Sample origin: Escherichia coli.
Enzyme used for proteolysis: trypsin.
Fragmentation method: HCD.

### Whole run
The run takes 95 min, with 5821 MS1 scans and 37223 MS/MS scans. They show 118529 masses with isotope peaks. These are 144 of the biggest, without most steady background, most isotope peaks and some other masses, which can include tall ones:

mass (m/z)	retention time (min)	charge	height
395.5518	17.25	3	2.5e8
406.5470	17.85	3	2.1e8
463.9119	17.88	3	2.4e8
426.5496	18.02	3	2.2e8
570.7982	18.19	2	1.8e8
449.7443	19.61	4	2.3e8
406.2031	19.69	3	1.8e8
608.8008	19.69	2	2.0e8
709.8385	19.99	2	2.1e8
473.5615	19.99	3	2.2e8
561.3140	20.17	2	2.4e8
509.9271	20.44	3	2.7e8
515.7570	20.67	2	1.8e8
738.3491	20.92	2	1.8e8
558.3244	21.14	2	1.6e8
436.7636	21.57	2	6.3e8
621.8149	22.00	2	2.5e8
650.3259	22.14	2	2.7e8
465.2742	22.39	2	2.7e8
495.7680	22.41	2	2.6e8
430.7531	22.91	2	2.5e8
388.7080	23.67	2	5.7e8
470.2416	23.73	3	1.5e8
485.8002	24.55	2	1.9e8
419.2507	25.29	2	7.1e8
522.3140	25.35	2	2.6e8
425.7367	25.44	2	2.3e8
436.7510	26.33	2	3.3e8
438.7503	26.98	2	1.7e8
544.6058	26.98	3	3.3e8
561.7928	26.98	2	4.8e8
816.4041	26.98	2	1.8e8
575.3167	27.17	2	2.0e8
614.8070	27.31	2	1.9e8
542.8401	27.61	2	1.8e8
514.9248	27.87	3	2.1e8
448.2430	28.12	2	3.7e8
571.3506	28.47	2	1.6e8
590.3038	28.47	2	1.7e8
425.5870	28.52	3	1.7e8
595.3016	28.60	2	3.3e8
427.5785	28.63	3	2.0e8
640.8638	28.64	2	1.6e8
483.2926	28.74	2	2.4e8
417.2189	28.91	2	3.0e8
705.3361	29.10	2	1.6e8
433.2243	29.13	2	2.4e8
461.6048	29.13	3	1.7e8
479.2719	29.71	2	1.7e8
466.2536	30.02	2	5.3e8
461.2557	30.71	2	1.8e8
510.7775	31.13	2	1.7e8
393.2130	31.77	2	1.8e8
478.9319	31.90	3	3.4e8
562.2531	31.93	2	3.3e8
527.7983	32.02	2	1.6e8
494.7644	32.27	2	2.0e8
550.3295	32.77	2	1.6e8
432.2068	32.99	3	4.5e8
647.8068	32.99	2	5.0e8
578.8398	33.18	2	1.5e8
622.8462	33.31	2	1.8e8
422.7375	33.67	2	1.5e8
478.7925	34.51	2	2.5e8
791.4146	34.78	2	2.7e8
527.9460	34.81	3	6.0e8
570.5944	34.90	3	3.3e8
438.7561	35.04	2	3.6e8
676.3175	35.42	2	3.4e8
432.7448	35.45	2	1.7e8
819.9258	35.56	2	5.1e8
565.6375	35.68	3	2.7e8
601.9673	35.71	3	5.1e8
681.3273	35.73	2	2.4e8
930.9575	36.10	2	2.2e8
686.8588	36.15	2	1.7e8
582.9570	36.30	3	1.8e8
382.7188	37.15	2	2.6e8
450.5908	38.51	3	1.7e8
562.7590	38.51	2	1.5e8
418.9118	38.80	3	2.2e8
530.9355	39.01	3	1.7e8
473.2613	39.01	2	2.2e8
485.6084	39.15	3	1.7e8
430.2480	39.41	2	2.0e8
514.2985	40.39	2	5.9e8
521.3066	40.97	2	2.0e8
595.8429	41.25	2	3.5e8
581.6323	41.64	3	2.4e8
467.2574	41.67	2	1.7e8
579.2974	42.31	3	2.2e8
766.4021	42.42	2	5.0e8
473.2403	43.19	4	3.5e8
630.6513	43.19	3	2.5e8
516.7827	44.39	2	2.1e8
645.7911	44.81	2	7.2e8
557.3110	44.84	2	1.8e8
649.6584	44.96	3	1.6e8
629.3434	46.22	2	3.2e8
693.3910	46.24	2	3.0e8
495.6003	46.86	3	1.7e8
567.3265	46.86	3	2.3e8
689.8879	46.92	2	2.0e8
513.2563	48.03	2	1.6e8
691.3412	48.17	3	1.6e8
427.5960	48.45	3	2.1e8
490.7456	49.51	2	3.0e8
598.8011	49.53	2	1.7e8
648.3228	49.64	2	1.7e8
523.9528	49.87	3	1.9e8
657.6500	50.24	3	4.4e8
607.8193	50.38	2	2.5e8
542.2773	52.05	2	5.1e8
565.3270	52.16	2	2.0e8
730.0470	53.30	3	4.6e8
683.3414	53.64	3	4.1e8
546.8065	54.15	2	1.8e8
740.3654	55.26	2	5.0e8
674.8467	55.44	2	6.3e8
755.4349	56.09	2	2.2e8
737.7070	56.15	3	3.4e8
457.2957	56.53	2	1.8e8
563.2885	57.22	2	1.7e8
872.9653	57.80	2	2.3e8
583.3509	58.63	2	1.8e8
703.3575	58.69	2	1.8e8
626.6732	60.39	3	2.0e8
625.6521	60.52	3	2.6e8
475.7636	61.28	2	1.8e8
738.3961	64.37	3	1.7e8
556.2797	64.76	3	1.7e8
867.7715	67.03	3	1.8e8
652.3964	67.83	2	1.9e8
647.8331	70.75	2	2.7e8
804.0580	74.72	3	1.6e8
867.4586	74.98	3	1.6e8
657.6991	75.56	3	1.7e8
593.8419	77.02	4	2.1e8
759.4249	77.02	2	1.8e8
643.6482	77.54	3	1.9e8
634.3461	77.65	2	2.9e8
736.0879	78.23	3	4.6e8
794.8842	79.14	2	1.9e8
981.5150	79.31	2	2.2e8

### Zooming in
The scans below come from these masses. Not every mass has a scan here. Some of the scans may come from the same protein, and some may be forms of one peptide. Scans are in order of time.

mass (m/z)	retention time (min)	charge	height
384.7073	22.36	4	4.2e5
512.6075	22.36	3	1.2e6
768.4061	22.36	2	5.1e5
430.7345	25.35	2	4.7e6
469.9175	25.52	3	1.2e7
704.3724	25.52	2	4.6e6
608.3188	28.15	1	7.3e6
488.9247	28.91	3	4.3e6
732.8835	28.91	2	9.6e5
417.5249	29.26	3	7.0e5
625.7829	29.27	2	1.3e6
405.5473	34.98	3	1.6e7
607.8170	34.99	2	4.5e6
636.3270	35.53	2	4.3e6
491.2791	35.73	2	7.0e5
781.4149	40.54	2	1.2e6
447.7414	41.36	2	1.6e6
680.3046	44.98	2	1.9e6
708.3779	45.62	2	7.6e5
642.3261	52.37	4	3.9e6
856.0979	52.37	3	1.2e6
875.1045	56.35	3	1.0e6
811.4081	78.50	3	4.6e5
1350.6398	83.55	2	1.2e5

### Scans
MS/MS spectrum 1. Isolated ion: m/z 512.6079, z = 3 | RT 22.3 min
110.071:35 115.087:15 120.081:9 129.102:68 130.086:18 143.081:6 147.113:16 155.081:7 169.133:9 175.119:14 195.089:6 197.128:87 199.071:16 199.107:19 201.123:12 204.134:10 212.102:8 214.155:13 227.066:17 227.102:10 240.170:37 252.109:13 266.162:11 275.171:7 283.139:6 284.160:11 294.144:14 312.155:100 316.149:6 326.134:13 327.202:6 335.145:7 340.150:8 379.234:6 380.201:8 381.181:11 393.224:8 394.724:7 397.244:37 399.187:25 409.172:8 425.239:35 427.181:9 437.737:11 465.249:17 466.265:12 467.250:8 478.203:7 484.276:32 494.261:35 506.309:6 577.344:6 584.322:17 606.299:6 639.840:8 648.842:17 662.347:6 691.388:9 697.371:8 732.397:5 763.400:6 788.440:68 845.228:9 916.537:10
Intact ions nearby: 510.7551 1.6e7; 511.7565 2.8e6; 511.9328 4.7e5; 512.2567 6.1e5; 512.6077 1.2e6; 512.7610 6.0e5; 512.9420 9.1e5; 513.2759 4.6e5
Matched peaks:
175.119	y1 +R
393.224	y3 +FA
506.309	y4 +L
577.344	y5 +A
691.388	y6 +N
788.440	y7 +P
394.724	y7^2
916.537	y8 +K
584.322	y11^2 +GGH
648.842	y12^2 +E
697.371	y13^2 +P
465.249	y13^3
143.081	b2 +AA
639.840	y12-H2O^2
115.087	a2
252.109	int. GGH
283.139	int. PNA
380.201	int. GGHK
478.203	int. PEGGH
606.299	int. PEGGHK
110.071	H immonium
120.081	F immonium
Match: AAPEGGHKPNALFAR (very high, 99%)
From: Multidrug resistance protein MdtF (mdtF, P37637)

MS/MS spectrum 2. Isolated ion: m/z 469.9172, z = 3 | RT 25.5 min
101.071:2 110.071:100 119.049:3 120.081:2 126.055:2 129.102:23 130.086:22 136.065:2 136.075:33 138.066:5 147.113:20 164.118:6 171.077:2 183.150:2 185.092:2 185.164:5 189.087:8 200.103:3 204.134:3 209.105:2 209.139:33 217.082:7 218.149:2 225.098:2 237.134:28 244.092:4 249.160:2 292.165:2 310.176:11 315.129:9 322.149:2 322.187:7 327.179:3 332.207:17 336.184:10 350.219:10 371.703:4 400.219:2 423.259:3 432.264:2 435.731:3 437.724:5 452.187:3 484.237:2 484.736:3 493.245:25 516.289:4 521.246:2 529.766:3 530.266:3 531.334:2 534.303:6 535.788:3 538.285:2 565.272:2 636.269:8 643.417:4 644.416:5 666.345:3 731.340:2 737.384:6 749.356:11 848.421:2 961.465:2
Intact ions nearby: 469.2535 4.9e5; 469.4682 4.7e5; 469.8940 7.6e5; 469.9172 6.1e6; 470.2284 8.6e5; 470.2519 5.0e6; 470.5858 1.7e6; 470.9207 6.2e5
Matched peaks:
147.113	y1 +K
310.176	y2 +Y
423.259	y3 +I
538.285	y4 +D
666.345	y5 +Q
737.384	y6 +A
437.724	y7^2 +H
961.465	y8 +S
529.766	y9^2 +P
237.134	b2 +HV
350.219	b3 +L
534.303	b5 +PS
336.184	b6^2 +H
371.703	b7^2 +A
435.731	b8^2 +Q
493.245	b9^2 +D
129.102	y1-H2O
130.086	y1-NH3
292.165	y2-H2O
332.207	b3-H2O
516.289	b5-H2O
327.179	b6-H2O^2
484.237	b9-H2O^2
484.736	b9-NH3^2
209.139	a2
185.092	int. PS
200.103	int. AQ
209.105	int. HA
225.098	int. SH
244.092	int. QD
315.129	int. AQD
322.149	int. PSH
452.187	int. HAQD
521.246	int. PSHAQ
636.269	int. PSHAQD
101.071	Q immonium
110.071	H immonium
136.075	Y immonium
530.266	y9^2 isotope
Match: HVLPSHAQDIYK (very high, 99%)
From: Putative cation transport regulator ChaB (chaB, P0AE65)

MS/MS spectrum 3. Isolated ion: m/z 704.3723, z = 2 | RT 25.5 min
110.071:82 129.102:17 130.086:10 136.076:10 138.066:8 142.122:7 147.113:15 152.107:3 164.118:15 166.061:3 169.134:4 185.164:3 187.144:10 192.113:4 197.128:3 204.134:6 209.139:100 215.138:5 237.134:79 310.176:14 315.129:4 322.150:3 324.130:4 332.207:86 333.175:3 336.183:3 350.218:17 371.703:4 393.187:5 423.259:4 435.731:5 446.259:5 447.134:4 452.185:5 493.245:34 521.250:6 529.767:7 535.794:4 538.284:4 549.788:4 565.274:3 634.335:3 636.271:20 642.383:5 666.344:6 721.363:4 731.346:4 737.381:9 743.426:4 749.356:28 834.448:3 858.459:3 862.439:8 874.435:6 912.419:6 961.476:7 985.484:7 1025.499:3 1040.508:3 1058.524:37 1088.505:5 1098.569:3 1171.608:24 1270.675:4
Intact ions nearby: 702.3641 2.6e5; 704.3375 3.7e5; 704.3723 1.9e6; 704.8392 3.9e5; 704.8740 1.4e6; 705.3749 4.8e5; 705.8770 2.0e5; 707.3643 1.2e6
The same neutral mass as scan 2, in a different charge state and at about the same time. The peaks in common include that scan's y1, y2, y3, y4, y5, y6, y8 and y9^2.
Matched peaks:
147.113	y1 +K
310.176	y2 +Y
423.259	y3 +I
538.284	y4 +D
666.344	y5 +Q
737.381	y6 +A
874.435	y7 +H
961.476	y8 +S
1058.524	y9 +P
529.767	y9^2
1171.608	y10 +L
1270.675	y11 +V
237.134	b2 +HV
350.218	b3 +L
336.183	b6^2 +PSH
371.703	b7^2 +A
435.731	b8^2 +Q
985.484	b9 +D
493.245	b9^2
1098.569	b10 +I
549.788	b10^2
129.102	y1-H2O
130.086	y1-NH3
1040.508	y9-H2O
521.250	y9-NH3^2
332.207	b3-H2O
209.139	a2
315.129	int. AQD
322.150	int. PSH
393.187	int. PSHA
452.185	int. HAQD
636.271	int. PSHAQD
110.071	H immonium
136.076	Y immonium
Match: HVLPSHAQDIYK (very high, 99%)
From: Putative cation transport regulator ChaB (chaB, P0AE65)

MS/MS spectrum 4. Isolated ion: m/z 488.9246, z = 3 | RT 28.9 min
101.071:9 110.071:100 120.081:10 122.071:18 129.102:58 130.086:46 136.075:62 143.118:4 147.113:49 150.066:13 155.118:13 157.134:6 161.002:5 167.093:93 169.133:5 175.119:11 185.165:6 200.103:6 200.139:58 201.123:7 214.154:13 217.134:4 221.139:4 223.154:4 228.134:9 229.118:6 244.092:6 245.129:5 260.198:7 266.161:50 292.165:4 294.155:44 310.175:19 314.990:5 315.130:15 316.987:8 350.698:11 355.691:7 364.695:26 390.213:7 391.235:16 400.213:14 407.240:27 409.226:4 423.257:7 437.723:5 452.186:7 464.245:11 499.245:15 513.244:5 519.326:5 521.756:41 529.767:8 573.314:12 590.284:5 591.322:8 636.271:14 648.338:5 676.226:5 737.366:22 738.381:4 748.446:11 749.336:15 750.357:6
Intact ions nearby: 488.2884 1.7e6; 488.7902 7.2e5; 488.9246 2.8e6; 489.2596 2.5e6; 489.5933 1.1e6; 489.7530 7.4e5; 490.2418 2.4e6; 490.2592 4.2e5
Matched peaks:
147.113	y1 +K
310.175	y2 +Y
423.257	y3 +I
437.723	y7^2
529.767	y9^2 +PS
294.155	b2 +H(cam)V
407.240	b3 +L
591.322	b5 +PS
364.695	b6^2 +H
400.213	b7^2 +A
464.245	b8^2 +Q
521.756	b9^2 +D
129.102	y1-H2O
130.086	y1-NH3
292.165	y2-H2O
648.338	y5-H2O
573.314	b5-H2O
355.691	b6-H2O^2
513.244	b9-NH3^2
167.093	a1
266.161	a2
200.103	int. AQ
201.123	int. DI-CO
229.118	int. DI
244.092	int. QD
315.130	int. AQD
452.186	int. HAQD
636.271	int. PSHAQD
101.071	Q immonium
110.071	H immonium
136.075	Y immonium
Match: H(cam)VLPSHAQDIYK (low, 40%); (cam)-HVLPSHAQDIYK (very low, 30%)
From: Putative cation transport regulator ChaB (chaB, P0AE65), if the peptide is right

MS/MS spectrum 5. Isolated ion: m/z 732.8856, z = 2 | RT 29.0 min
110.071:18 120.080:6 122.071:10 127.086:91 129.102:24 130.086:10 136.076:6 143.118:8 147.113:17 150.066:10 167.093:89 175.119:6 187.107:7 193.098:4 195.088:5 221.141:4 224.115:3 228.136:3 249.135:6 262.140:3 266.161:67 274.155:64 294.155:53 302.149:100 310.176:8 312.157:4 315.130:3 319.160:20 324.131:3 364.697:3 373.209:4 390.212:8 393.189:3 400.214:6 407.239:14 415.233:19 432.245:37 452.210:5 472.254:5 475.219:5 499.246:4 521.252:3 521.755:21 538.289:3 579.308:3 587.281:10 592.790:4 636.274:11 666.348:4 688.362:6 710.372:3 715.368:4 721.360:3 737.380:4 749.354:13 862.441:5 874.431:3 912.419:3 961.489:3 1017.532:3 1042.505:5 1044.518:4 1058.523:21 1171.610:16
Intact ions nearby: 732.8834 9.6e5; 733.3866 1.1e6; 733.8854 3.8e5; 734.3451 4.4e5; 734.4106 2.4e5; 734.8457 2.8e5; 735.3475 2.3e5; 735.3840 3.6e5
Compared with scan 3, this peptide measures about 57.03 Da heavier. The peaks in common include scan 3's y1, y2, y4, y5, y6, y7, y9 and y10. Moved by the same mass, divided by the ion's charge: scan 3's b2 to 294.155, b3 to 407.239, b6^2 to 364.697, b7^2 to 400.214, b9 to 1042.505.
Matched peaks:
147.113	y1 +K
310.176	y2 +Y
538.289	y4 +DI
666.348	y5 +Q
737.380	y6 +A
874.431	y7 +H
1058.523	y9 +PS
1171.610	y10 +L
294.155	b2 +H(cam)V
407.239	b3 +L
364.697	b6^2 +PSH
400.214	b7^2 +A
1042.505	b9 +QD
521.755	b9^2
129.102	y1-H2O
130.086	y1-NH3
521.252	y4-NH3
710.372	b6-H2O
167.093	a1
266.161	a2
315.130	int. AQD
393.189	int. PSHA
636.274	int. PSHAQD
110.071	H immonium
136.076	Y immonium
Match: H(cam)VLPSHAQDIYK (low, 60%); (cam)-HVLPSHAQDIYK (very low, 25%)
From: Putative cation transport regulator ChaB (chaB, P0AE65)

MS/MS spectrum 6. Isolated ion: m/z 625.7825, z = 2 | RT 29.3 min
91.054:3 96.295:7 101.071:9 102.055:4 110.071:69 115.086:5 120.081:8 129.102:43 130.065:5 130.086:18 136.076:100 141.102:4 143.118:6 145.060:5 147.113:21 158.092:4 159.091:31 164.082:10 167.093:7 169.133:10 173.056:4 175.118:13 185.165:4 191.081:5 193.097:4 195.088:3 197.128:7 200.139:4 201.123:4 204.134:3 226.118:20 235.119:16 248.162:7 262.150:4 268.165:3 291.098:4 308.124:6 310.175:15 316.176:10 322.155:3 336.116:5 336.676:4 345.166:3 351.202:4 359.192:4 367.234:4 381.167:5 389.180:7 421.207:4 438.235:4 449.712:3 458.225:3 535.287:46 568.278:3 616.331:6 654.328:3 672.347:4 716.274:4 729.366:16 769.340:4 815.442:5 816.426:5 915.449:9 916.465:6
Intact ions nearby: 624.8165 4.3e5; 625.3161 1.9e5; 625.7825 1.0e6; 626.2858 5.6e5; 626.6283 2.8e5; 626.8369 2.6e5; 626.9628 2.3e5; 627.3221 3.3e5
Matched peaks:
147.113	y1 +K
310.175	y2 +Y
438.235	y3 +Q
535.287	y4 +P
672.347	y5 +H
336.676	y5^2
729.366	y6 +G
915.449	y7 +W
458.225	y7^2
568.278	y9^2 +GY
173.056	b2 +N(deam)G
336.116	b3 +Y
716.274	b6 +WGH
129.102	y1-H2O
130.086	y1-NH3
421.207	y3-NH3
449.712	y7-NH3^2
145.060	a2
308.124	a3
167.093	int. GH-CO
195.088	int. GH
226.118	int. PQ
235.119	int. HP
381.167	int. WGH
389.180	int. PQY
101.071	Q immonium
110.071	H immonium
136.076	Y immonium
159.091	W immonium
Match: N(deam)GYWGHPQYK (very high, 99%)
From: Hydrogenase-1 large chain (hyaB, P0ACD8)

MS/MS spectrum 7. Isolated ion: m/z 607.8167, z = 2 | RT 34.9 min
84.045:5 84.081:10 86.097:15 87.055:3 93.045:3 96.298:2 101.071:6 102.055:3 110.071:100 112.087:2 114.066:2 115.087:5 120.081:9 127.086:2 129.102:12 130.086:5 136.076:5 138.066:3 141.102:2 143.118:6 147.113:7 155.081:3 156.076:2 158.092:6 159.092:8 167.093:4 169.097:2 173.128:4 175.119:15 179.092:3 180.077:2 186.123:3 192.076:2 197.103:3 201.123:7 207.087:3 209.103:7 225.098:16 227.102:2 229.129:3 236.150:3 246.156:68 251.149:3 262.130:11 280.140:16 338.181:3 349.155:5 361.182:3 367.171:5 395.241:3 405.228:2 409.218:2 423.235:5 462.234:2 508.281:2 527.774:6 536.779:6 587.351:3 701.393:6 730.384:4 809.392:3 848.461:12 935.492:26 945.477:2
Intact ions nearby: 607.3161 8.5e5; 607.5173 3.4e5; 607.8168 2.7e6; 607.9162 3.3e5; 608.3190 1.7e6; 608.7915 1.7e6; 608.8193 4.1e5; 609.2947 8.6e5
Matched peaks:
175.119	y1 +R
246.156	y2 +A
361.182	y3 +D
587.351	y5 +LL
701.393	y6 +N
848.461	y7 +F
935.492	y8 +S
536.779	y9^2 +H
280.140	b3 +AAH
367.171	b4 +S
158.092	y1-NH3
229.129	y2-NH3
527.774	y9-H2O^2
262.130	b3-H2O
115.087	a2
197.103	int. HS-CO
207.087	int. HS-H2O
209.103	int. AH
225.098	int. HS
462.234	int. SFNL
86.097	L/I immonium
87.055	N immonium
110.071	H immonium
112.087	R-NH3 immonium
120.081	F immonium
Match: AAHSFNLLDAR (very high, 99%)
From: Glycine--tRNA ligase alpha subunit (glyQ, P67026)

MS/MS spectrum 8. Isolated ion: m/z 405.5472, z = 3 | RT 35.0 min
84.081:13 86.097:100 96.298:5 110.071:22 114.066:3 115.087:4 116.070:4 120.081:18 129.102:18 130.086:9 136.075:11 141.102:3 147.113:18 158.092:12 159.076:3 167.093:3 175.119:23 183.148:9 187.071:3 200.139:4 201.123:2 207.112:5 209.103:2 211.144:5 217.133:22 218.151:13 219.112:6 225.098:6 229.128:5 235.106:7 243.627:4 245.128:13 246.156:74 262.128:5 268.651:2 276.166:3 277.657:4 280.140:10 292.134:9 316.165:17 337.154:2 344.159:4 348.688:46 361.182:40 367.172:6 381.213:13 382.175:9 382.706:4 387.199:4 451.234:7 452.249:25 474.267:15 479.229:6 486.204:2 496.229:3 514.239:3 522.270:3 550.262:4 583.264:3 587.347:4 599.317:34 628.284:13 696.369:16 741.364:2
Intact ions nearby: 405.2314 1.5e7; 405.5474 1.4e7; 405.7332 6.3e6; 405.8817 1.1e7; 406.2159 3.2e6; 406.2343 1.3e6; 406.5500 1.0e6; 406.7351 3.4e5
Same neutral mass as scan 7, at another charge and at about the same time. Shared peaks include that scan's b3, b4, y1, y2, y3 and y5.
Matched peaks:
175.119	y1 +R
246.156	y2 +A
361.182	y3 +D
474.267	y4 +L
587.347	y5 +L
280.140	b3 +AAH
367.172	b4 +S
514.239	b5 +F
628.284	b6 +N
741.364	b7 +L
158.092	y1-NH3
229.128	y2-NH3
344.159	y3-NH3
262.128	b3-H2O
496.229	b5-H2O
115.087	a2
159.076	int. DA-CO
187.071	int. DA
207.112	int. SF-CO
209.103	int. AH
225.098	int. HS
235.106	int. SF
86.097	L/I immonium
110.071	H immonium
120.081	F immonium
Match: AAHSFNLLDAR (very high, 99%)
From: Glycine--tRNA ligase alpha subunit (glyQ, P67026)
Probable co-eluting peptide: LPFAYAK/2 at m/z 405.23, with y1 147.113, b2 211.144, y2 218.151, y3 381.213, y4 452.249, y5 599.317, y6 696.369

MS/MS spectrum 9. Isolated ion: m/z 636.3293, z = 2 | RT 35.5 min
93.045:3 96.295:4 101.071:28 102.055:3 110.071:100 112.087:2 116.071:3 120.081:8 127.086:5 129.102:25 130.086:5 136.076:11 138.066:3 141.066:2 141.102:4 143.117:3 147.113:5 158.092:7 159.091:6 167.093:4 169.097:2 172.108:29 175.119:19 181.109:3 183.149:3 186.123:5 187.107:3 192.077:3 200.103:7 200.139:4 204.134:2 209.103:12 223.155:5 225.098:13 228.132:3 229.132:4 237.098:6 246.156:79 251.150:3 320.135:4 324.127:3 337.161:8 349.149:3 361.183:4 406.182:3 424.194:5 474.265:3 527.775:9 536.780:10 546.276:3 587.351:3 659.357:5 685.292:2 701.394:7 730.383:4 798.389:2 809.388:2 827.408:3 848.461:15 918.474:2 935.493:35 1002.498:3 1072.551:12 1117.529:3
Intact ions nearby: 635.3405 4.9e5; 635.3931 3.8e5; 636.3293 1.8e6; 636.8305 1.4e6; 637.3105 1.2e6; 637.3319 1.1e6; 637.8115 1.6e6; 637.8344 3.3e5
Against scan 8, the neutral mass is about 57.02 Da heavier. The peaks in common include that scan's y1, y2, y3, y4 and y5. Moved by the same mass: scan 8's b3 to 337.161, b4 to 424.194, b7 to 798.389.
Matched peaks:
175.119	y1 +R
246.156	y2 +A
361.183	y3 +D
474.265	y4 +L
587.351	y5 +L
701.394	y6 +N
848.461	y7 +F
935.493	y8 +S
1072.551	y9 +H
536.780	y9^2
200.103	b2 +(cam)-AA
337.161	b3 +H
424.194	b4 +S
798.389	b7 +FNL
158.092	y1-NH3
229.132	y2-NH3
918.474	y8-NH3
527.775	y9-H2O^2
406.182	b4-H2O
101.071	a1
172.108	a2
181.109	int. AH-CO
200.139	int. NL-CO
209.103	int. AH
225.098	int. HS
228.132	int. NL
349.149	int. SFN
110.071	H immonium
112.087	R-NH3 immonium
120.081	F immonium
Match: (cam)-AAHSFNLLDAR (moderate, 70%)
From: Glycine--tRNA ligase alpha subunit (glyQ, P67026), if the peptide is right

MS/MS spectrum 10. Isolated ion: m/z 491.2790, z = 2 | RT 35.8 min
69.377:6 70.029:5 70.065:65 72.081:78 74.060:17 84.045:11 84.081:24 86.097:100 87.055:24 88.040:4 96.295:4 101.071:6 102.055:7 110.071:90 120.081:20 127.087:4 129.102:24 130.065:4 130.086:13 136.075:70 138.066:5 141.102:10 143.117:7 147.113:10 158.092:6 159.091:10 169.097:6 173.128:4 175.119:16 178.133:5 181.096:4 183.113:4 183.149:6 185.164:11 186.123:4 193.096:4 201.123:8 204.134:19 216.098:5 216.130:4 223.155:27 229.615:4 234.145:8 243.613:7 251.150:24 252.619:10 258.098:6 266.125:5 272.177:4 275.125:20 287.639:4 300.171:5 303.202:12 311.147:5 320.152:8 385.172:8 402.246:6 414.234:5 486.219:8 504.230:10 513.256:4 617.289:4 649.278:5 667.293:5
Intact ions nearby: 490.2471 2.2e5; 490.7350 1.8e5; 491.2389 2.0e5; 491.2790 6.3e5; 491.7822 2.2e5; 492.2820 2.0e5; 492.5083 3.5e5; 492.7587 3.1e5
Matched peaks: -
Match: unidentified

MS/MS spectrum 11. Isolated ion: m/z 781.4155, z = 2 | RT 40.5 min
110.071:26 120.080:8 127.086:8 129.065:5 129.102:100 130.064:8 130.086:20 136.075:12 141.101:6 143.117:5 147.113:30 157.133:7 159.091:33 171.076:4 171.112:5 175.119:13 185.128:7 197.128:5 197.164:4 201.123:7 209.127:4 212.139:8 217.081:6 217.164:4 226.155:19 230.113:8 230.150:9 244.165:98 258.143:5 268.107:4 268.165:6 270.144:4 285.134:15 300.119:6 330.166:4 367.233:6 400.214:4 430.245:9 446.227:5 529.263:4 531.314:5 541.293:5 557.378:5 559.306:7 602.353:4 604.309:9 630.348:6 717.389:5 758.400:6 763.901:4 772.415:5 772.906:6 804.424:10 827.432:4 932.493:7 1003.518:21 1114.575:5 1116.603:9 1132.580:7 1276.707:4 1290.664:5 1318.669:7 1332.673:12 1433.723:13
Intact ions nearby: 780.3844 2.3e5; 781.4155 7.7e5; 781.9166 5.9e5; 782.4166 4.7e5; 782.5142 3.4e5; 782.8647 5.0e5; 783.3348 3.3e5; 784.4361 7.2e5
Matched peaks:
147.113	y1 +K
244.165	y2 +P
430.245	y3 +W
604.309	y5 +SS
717.389	y6 +L
804.424	y7 +S
932.493	y8 +Q
1003.518	y9 +A
1116.603	y10 +L
1332.673	y12 +SE
1433.723	y13 +T
230.150	b2 +KT
446.227	b4 +SE
559.306	b5 +L
630.348	b6 +A
758.400	b7 +Q
1132.580	b11
1318.669	b12 +W
129.102	y1-H2O
130.086	y1-NH3
226.155	y2-H2O
212.139	b2-H2O
541.293	b5-H2O
827.432	b8-H2O
1114.575	b11-H2O
531.314	a5
602.353	a6
1290.664	a12
772.415	prec-H2O^2
772.906	prec-NH3^2
157.133	int. LA-CO
185.128	int. LA
201.123	int. SL
217.081	int. SE
330.166	int. SEL
159.091	W immonium
Match: KTSELAQSLSSWPK (very high, 99%)
From: Hydrogenase-1 large chain (hyaB, P0ACD8)

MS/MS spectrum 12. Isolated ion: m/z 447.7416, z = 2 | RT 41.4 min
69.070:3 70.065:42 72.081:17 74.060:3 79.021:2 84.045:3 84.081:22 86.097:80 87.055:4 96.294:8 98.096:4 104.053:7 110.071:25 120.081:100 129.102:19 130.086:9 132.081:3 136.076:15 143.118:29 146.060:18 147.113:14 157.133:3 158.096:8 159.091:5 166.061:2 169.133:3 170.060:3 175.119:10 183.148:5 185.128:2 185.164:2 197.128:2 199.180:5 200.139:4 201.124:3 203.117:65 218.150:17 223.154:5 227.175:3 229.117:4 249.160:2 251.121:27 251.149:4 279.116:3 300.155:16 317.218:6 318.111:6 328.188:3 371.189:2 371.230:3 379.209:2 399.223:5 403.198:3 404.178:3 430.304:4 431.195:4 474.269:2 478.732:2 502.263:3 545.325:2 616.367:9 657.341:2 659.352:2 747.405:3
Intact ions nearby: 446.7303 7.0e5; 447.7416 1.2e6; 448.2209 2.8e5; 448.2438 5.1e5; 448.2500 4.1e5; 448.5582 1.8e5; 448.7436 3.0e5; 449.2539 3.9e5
Matched peaks:
147.113	y1 +K
218.150	y2 +A
317.218	y3 +V
430.304	y4 +L
545.325	y5 +D
616.367	y6 +A
747.405	y7 +M
279.116	b2 +FM
129.102	y1-H2O
130.086	y1-NH3
200.139	y2-H2O
201.124	y2-NH3
251.121	a2
229.117	int. DL
300.155	int. ADL
318.111	int. MAD
328.188	int. DLV
399.223	int. ADLV
431.195	int. MADL
72.081	V immonium
84.081	K-NH3 immonium
86.097	L/I immonium
104.053	M immonium
120.081	F immonium
Match: FMADLVAK (very high, 99%)
From: Multidrug resistance protein MdtF (mdtF, P37637)

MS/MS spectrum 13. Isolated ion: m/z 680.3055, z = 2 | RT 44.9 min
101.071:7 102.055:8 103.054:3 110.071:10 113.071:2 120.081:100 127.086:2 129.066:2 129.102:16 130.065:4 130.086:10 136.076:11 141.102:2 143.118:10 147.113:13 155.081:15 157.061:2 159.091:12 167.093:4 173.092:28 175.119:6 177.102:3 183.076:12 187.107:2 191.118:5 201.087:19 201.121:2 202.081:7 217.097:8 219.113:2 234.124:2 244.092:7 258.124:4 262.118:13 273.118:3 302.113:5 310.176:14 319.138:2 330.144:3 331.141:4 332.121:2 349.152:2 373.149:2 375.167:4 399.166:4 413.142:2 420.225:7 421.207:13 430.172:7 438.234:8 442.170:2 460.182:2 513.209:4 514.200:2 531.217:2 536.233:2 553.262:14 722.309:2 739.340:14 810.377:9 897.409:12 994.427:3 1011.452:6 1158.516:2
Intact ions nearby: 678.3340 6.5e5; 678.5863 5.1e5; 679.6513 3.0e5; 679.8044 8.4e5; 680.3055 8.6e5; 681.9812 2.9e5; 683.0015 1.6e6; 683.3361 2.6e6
Matched peaks:
147.113	y1 +K
310.176	y2 +Y
438.234	y3 +Q
553.262	y4 +D
739.340	y5 +W
810.377	y6 +A
897.409	y7 +S
1011.452	y8 +N
1158.516	y9 +F
201.087	b2 +EA
129.102	y1-H2O
130.086	y1-NH3
420.225	y3-H2O
421.207	y3-NH3
536.233	y4-NH3
722.309	y5-NH3
994.427	y8-NH3
183.076	b2-H2O
330.144	b3-H2O
531.217	b5-H2O
102.055	a1
173.092	a2
191.118	int. AF-CO
202.081	int. NS
219.113	int. AF
234.124	int. FN-CO
244.092	int. DQ
258.124	int. AW
262.118	int. FN
273.118	int. NSA
302.113	int. WD
331.141	int. FNS-H2O
349.152	int. FNS
373.149	int. AWD
430.172	int. WDQ
460.182	int. SAWD
101.071	Q immonium
120.081	F immonium
136.076	Y immonium
159.091	W immonium
Match: EAFNSAWDQYK via the M+1 peak (very high, 99%)
From: Putative cation transport regulator ChaB (chaB, P0AE65)

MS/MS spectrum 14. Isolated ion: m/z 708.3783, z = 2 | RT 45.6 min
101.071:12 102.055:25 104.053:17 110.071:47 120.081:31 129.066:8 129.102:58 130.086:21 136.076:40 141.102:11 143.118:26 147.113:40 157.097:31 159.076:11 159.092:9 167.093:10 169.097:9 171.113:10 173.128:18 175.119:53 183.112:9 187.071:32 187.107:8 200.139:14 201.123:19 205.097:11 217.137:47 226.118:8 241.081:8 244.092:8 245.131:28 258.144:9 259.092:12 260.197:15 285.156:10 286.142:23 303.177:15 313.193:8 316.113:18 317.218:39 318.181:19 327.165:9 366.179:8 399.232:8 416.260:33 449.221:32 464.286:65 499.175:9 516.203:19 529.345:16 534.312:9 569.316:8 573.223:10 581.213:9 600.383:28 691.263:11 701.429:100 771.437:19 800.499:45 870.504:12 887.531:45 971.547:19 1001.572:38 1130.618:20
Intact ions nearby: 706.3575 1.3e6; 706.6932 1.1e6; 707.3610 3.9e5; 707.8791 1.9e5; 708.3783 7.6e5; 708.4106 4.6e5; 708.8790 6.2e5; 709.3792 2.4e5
Matched peaks:
175.119	y1 +R
303.177	y2 +Q
416.260	y3 +I
529.345	y4 +I
600.383	y5 +A
701.429	y6 +T
800.499	y7 +V
887.531	y8 +S
1001.572	y9 +N
1130.618	y10 +E
157.097	b2 +VG
286.142	b3 +E
399.232	y3-NH3
870.504	y8-NH3
129.102	a2
258.144	a3
316.113	int. GEE
101.071	Q immonium
102.055	E immonium
Match: VGEENSVTAIIQR (very high, 99%)
From: Multidrug resistance protein MdtF (mdtF, P37637)

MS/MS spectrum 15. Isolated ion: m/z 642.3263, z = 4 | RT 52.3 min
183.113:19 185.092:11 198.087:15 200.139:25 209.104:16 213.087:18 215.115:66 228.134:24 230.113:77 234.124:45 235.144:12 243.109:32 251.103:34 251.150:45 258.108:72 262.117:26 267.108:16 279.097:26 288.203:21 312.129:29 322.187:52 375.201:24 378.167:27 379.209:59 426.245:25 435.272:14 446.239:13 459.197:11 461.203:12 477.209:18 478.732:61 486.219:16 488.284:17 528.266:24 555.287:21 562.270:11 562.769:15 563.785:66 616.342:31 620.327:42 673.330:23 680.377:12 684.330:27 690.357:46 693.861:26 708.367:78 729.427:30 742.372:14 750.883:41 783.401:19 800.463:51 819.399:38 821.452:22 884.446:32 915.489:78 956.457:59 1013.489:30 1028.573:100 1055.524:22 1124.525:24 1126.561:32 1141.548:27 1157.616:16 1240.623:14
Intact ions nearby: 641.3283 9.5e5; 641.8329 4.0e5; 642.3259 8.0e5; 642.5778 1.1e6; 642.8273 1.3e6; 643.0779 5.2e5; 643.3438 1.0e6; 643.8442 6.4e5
Matched peaks:
426.245	y4
555.287	y5 +E
684.330	y6 +E
783.401	y7 +V
884.446	y8 +T
1013.489	y9 +E
1141.548	y10 +Q
1240.623	y11 +V
251.150	b2 +LH
322.187	b3 +A
435.272	b4 +L
708.367	b7 +ESG
821.452	b8 +I
200.139	y2-H2O
1124.525	y10-NH3
562.270	y10-H2O^2
562.769	y10-NH3^2
690.357	b7-H2O
680.377	a7
378.167	int. VDY
Match: LHALESGIQVDYVQETVEEHAAK (very high, 99%)
From: Ubiquinone biosynthesis O-methyltransferase (ubiG, P17993)

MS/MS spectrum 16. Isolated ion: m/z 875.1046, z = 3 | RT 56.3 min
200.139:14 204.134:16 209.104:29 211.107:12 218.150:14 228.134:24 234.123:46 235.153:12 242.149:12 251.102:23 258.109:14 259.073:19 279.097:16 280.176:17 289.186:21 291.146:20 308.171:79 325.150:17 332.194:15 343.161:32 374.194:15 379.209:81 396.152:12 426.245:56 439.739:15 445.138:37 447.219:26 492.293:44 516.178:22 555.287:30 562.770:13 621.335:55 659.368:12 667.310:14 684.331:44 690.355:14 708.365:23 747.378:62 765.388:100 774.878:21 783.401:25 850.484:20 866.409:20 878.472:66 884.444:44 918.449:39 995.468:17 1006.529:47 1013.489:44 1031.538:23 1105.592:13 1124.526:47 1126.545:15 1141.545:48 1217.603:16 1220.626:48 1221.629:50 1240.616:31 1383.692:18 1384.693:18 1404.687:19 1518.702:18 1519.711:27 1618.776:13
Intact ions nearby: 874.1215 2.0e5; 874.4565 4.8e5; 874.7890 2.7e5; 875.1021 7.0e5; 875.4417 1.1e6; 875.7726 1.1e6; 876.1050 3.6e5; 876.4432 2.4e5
Against scan 15, this peptide measures about 57.02 Da heavier. Recurring here: scan 15's y4, y5, y6, y7, y8, y9, y10 and y11. Moved by the same mass: that scan's b2 to 308.171, b3 to 379.209, b4 to 492.293, b7 to 765.388, b8 to 878.472.
Matched peaks:
218.150	y2 +AK
289.186	y3 +A
426.245	y4 +H
555.287	y5 +E
684.331	y6 +E
783.401	y7 +V
884.444	y8 +T
1013.489	y9 +E
1141.545	y10 +Q
1240.616	y11 +V
1518.702	y13 +DY
308.171	b2 +(cam)-LH
379.209	b3 +A
492.293	b4 +L
621.335	b5 +E
708.365	b6 +S
765.388	b7 +G
878.472	b8 +I
439.739	b8^2
1006.529	b9 +Q
1105.592	b10 +V
1220.626	b11 +D
1383.692	b12 +Y
200.139	y2-H2O
667.310	y6-NH3
1124.526	y10-NH3
690.355	b6-H2O
747.378	b7-H2O
374.194	b7-H2O^2
280.176	a2
209.104	int. HA
228.134	int. QV
242.149	int. IQ
251.102	int. DY-CO
258.109	int. QE
279.097	int. DY
343.161	int. QVD
396.152	int. EEH
1221.629	b11 isotope
1384.693	b12 isotope
1519.711	y13 isotope
Match: (cam)-LHALESGIQVDYVQETVEEHAAK (low, 60%); LH(cam)ALESGIQVDYVQETVEEHAAK (very low, 10%)
From: Ubiquinone biosynthesis O-methyltransferase (ubiG, P17993), if the peptide is right

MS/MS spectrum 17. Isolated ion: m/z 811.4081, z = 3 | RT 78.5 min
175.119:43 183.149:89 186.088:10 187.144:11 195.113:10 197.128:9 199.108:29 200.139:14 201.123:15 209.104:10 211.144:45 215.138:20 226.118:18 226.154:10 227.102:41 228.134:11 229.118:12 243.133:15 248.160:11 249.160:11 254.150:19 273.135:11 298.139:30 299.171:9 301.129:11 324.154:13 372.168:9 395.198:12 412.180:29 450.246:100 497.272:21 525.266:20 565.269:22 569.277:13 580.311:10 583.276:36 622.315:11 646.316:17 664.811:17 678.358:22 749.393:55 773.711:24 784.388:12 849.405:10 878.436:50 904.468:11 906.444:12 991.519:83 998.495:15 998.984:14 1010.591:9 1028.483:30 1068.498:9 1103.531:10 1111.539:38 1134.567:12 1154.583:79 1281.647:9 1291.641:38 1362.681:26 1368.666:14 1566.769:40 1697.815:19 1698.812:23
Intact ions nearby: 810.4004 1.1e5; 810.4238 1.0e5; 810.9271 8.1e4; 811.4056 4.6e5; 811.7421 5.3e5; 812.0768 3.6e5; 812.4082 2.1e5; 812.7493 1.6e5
Matched peaks:
175.119	y1 +R
450.246	y3 +FQ
565.269	y4 +D
678.358	y5 +L
749.393	y6 +A
878.436	y7 +E
991.519	y8 +L
1154.583	y9 +Y
1291.641	y10 +H
1362.681	y11 +A
1566.769	y13 +GF
1697.815	y14 +M
849.405	y14^2
998.495	y17^2 +ANL
1111.539	y19^2 +PE
773.711	y20^3 +P
211.144	b2 +LP
622.315	b6
569.277	y9-NH3^2
906.444	b9-NH3
183.149	a2
186.088	int. AN
195.113	int. PP
199.108	int. PE-CO
200.139	int. NL-CO
201.123	int. LD-CO
209.104	int. AH
215.138	int. LE-CO
227.102	int. PE
228.134	int. NL
229.118	int. LD
243.133	int. LE
273.135	int. HY-CO
298.139	int. PEA
299.171	int. ANL
301.129	int. HY
324.154	int. PPE
372.168	int. AHY
412.180	int. PEAN
525.266	int. PEANL
1698.812	y14 isotope
Match: LPPEANLMGFAHYLEALDFQR (very high, 99%)
From: Hydrogenase-1 large chain (hyaB, P0ACD8)

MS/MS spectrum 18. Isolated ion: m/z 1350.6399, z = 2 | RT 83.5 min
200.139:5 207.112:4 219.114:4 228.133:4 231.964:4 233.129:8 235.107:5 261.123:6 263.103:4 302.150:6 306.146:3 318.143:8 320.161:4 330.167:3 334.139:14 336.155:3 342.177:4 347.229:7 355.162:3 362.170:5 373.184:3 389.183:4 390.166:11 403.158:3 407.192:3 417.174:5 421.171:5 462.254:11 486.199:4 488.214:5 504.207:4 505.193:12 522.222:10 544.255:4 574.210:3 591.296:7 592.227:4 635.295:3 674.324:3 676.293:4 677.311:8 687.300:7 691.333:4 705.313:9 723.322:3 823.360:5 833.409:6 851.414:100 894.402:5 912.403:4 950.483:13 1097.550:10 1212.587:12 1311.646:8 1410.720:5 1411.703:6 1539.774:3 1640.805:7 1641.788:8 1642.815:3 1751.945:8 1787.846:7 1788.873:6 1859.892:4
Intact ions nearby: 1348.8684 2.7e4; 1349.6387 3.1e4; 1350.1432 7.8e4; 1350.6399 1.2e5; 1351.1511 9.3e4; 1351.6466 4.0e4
Matched peaks:
347.229	y3 +SLK
462.254	y4 +D
591.296	y5 +E
851.414	y7 +PY
950.483	y8 +V
1097.550	y9 +F
1212.587	y10 +D
1311.646	y11 +V
1410.720	y12 +V
1539.774	y13 +E
1640.805	y14 +T
336.155	b3 +TSF
407.192	b4 +A
522.222	b5 +D
912.403	b9
833.409	y7-H2O
318.143	b3-H2O
389.183	b4-H2O
504.207	b5-H2O
823.360	b8-H2O
894.402	b9-H2O
207.112	int. SF-CO
219.114	int. FA
233.129	int. PY-CO
235.107	int. SF
261.123	int. PY
263.103	int. DF
302.150	int. FAT-H2O
306.146	int. SFA
320.161	int. FAT
330.167	int. TEV
334.139	int. FAD
362.170	int. VDF
390.166	int. PYE
421.171	int. SFAD
505.193	int. PYED
592.227	int. PYEDS
705.313	int. PYEDSL
Match: TSFADFATAFTEVVDFVPYEDSLK via the M+1 peak (very high, 99%)
From: DNA polymerase III subunit chi (holC, P28905)

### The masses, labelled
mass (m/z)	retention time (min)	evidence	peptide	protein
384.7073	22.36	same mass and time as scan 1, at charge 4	AAPEGGHKPNALFAR	mdtF
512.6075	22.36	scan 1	AAPEGGHKPNALFAR	mdtF
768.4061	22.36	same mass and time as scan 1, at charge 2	AAPEGGHKPNALFAR	mdtF
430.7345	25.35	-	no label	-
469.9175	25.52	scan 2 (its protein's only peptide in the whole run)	HVLPSHAQDIYK	chaB (rests on one peptide)
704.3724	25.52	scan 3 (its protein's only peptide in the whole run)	HVLPSHAQDIYK	chaB (rests on one peptide)
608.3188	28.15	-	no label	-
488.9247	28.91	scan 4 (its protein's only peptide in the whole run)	H(cam)VLPSHAQDIYK (only a guess)	chaB, if the peptide is right (rests on one peptide)
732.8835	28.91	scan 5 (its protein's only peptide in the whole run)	H(cam)VLPSHAQDIYK (site uncertain)	chaB (rests on one peptide)
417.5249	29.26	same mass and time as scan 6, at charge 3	N(deam)GYWGHPQYK	hyaB
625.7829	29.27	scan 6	N(deam)GYWGHPQYK	hyaB
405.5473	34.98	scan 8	AAHSFNLLDAR	glyQ
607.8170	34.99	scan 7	AAHSFNLLDAR	glyQ
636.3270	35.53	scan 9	(cam)-AAHSFNLLDAR (uncertain)	glyQ, if the peptide is right
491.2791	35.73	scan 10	no label	-
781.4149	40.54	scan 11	KTSELAQSLSSWPK	hyaB
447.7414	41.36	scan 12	FMADLVAK	mdtF
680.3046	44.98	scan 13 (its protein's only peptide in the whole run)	EAFNSAWDQYK via the M+1 peak	chaB (rests on one peptide)
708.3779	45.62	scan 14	VGEENSVTAIIQR	mdtF
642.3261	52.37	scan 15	LHALESGIQVDYVQETVEEHAAK	ubiG
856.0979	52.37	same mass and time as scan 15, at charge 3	LHALESGIQVDYVQETVEEHAAK	ubiG
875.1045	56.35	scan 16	(cam)-LHALESGIQVDYVQETVEEHAAK (uncertain)	ubiG, if the peptide is right
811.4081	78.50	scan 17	LPPEANLMGFAHYLEALDFQR	hyaB
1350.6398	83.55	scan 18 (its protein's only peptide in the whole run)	TSFADFATAFTEVVDFVPYEDSLK via the M+1 peak	holC (rests on one peptide)

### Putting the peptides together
- Scans 1, 12 and 14: 3 peptides of Multidrug resistance protein MdtF (mdtF, P37637). These scans cover residues 499-513, 636-648 and 841-848 of its 1037 residues.
- Scans 2, 3, 5 and 13: 2 peptides of Putative cation transport regulator ChaB (chaB, P0AE65). These scans cover residues 15-37 of its 76 residues. Scan 4 may belong here too.
- Scans 6, 11 and 17: 3 peptides of Hydrogenase-1 large chain (hyaB, P0ACD8). These scans cover residues 144-157 and 184-214 of its 597 residues.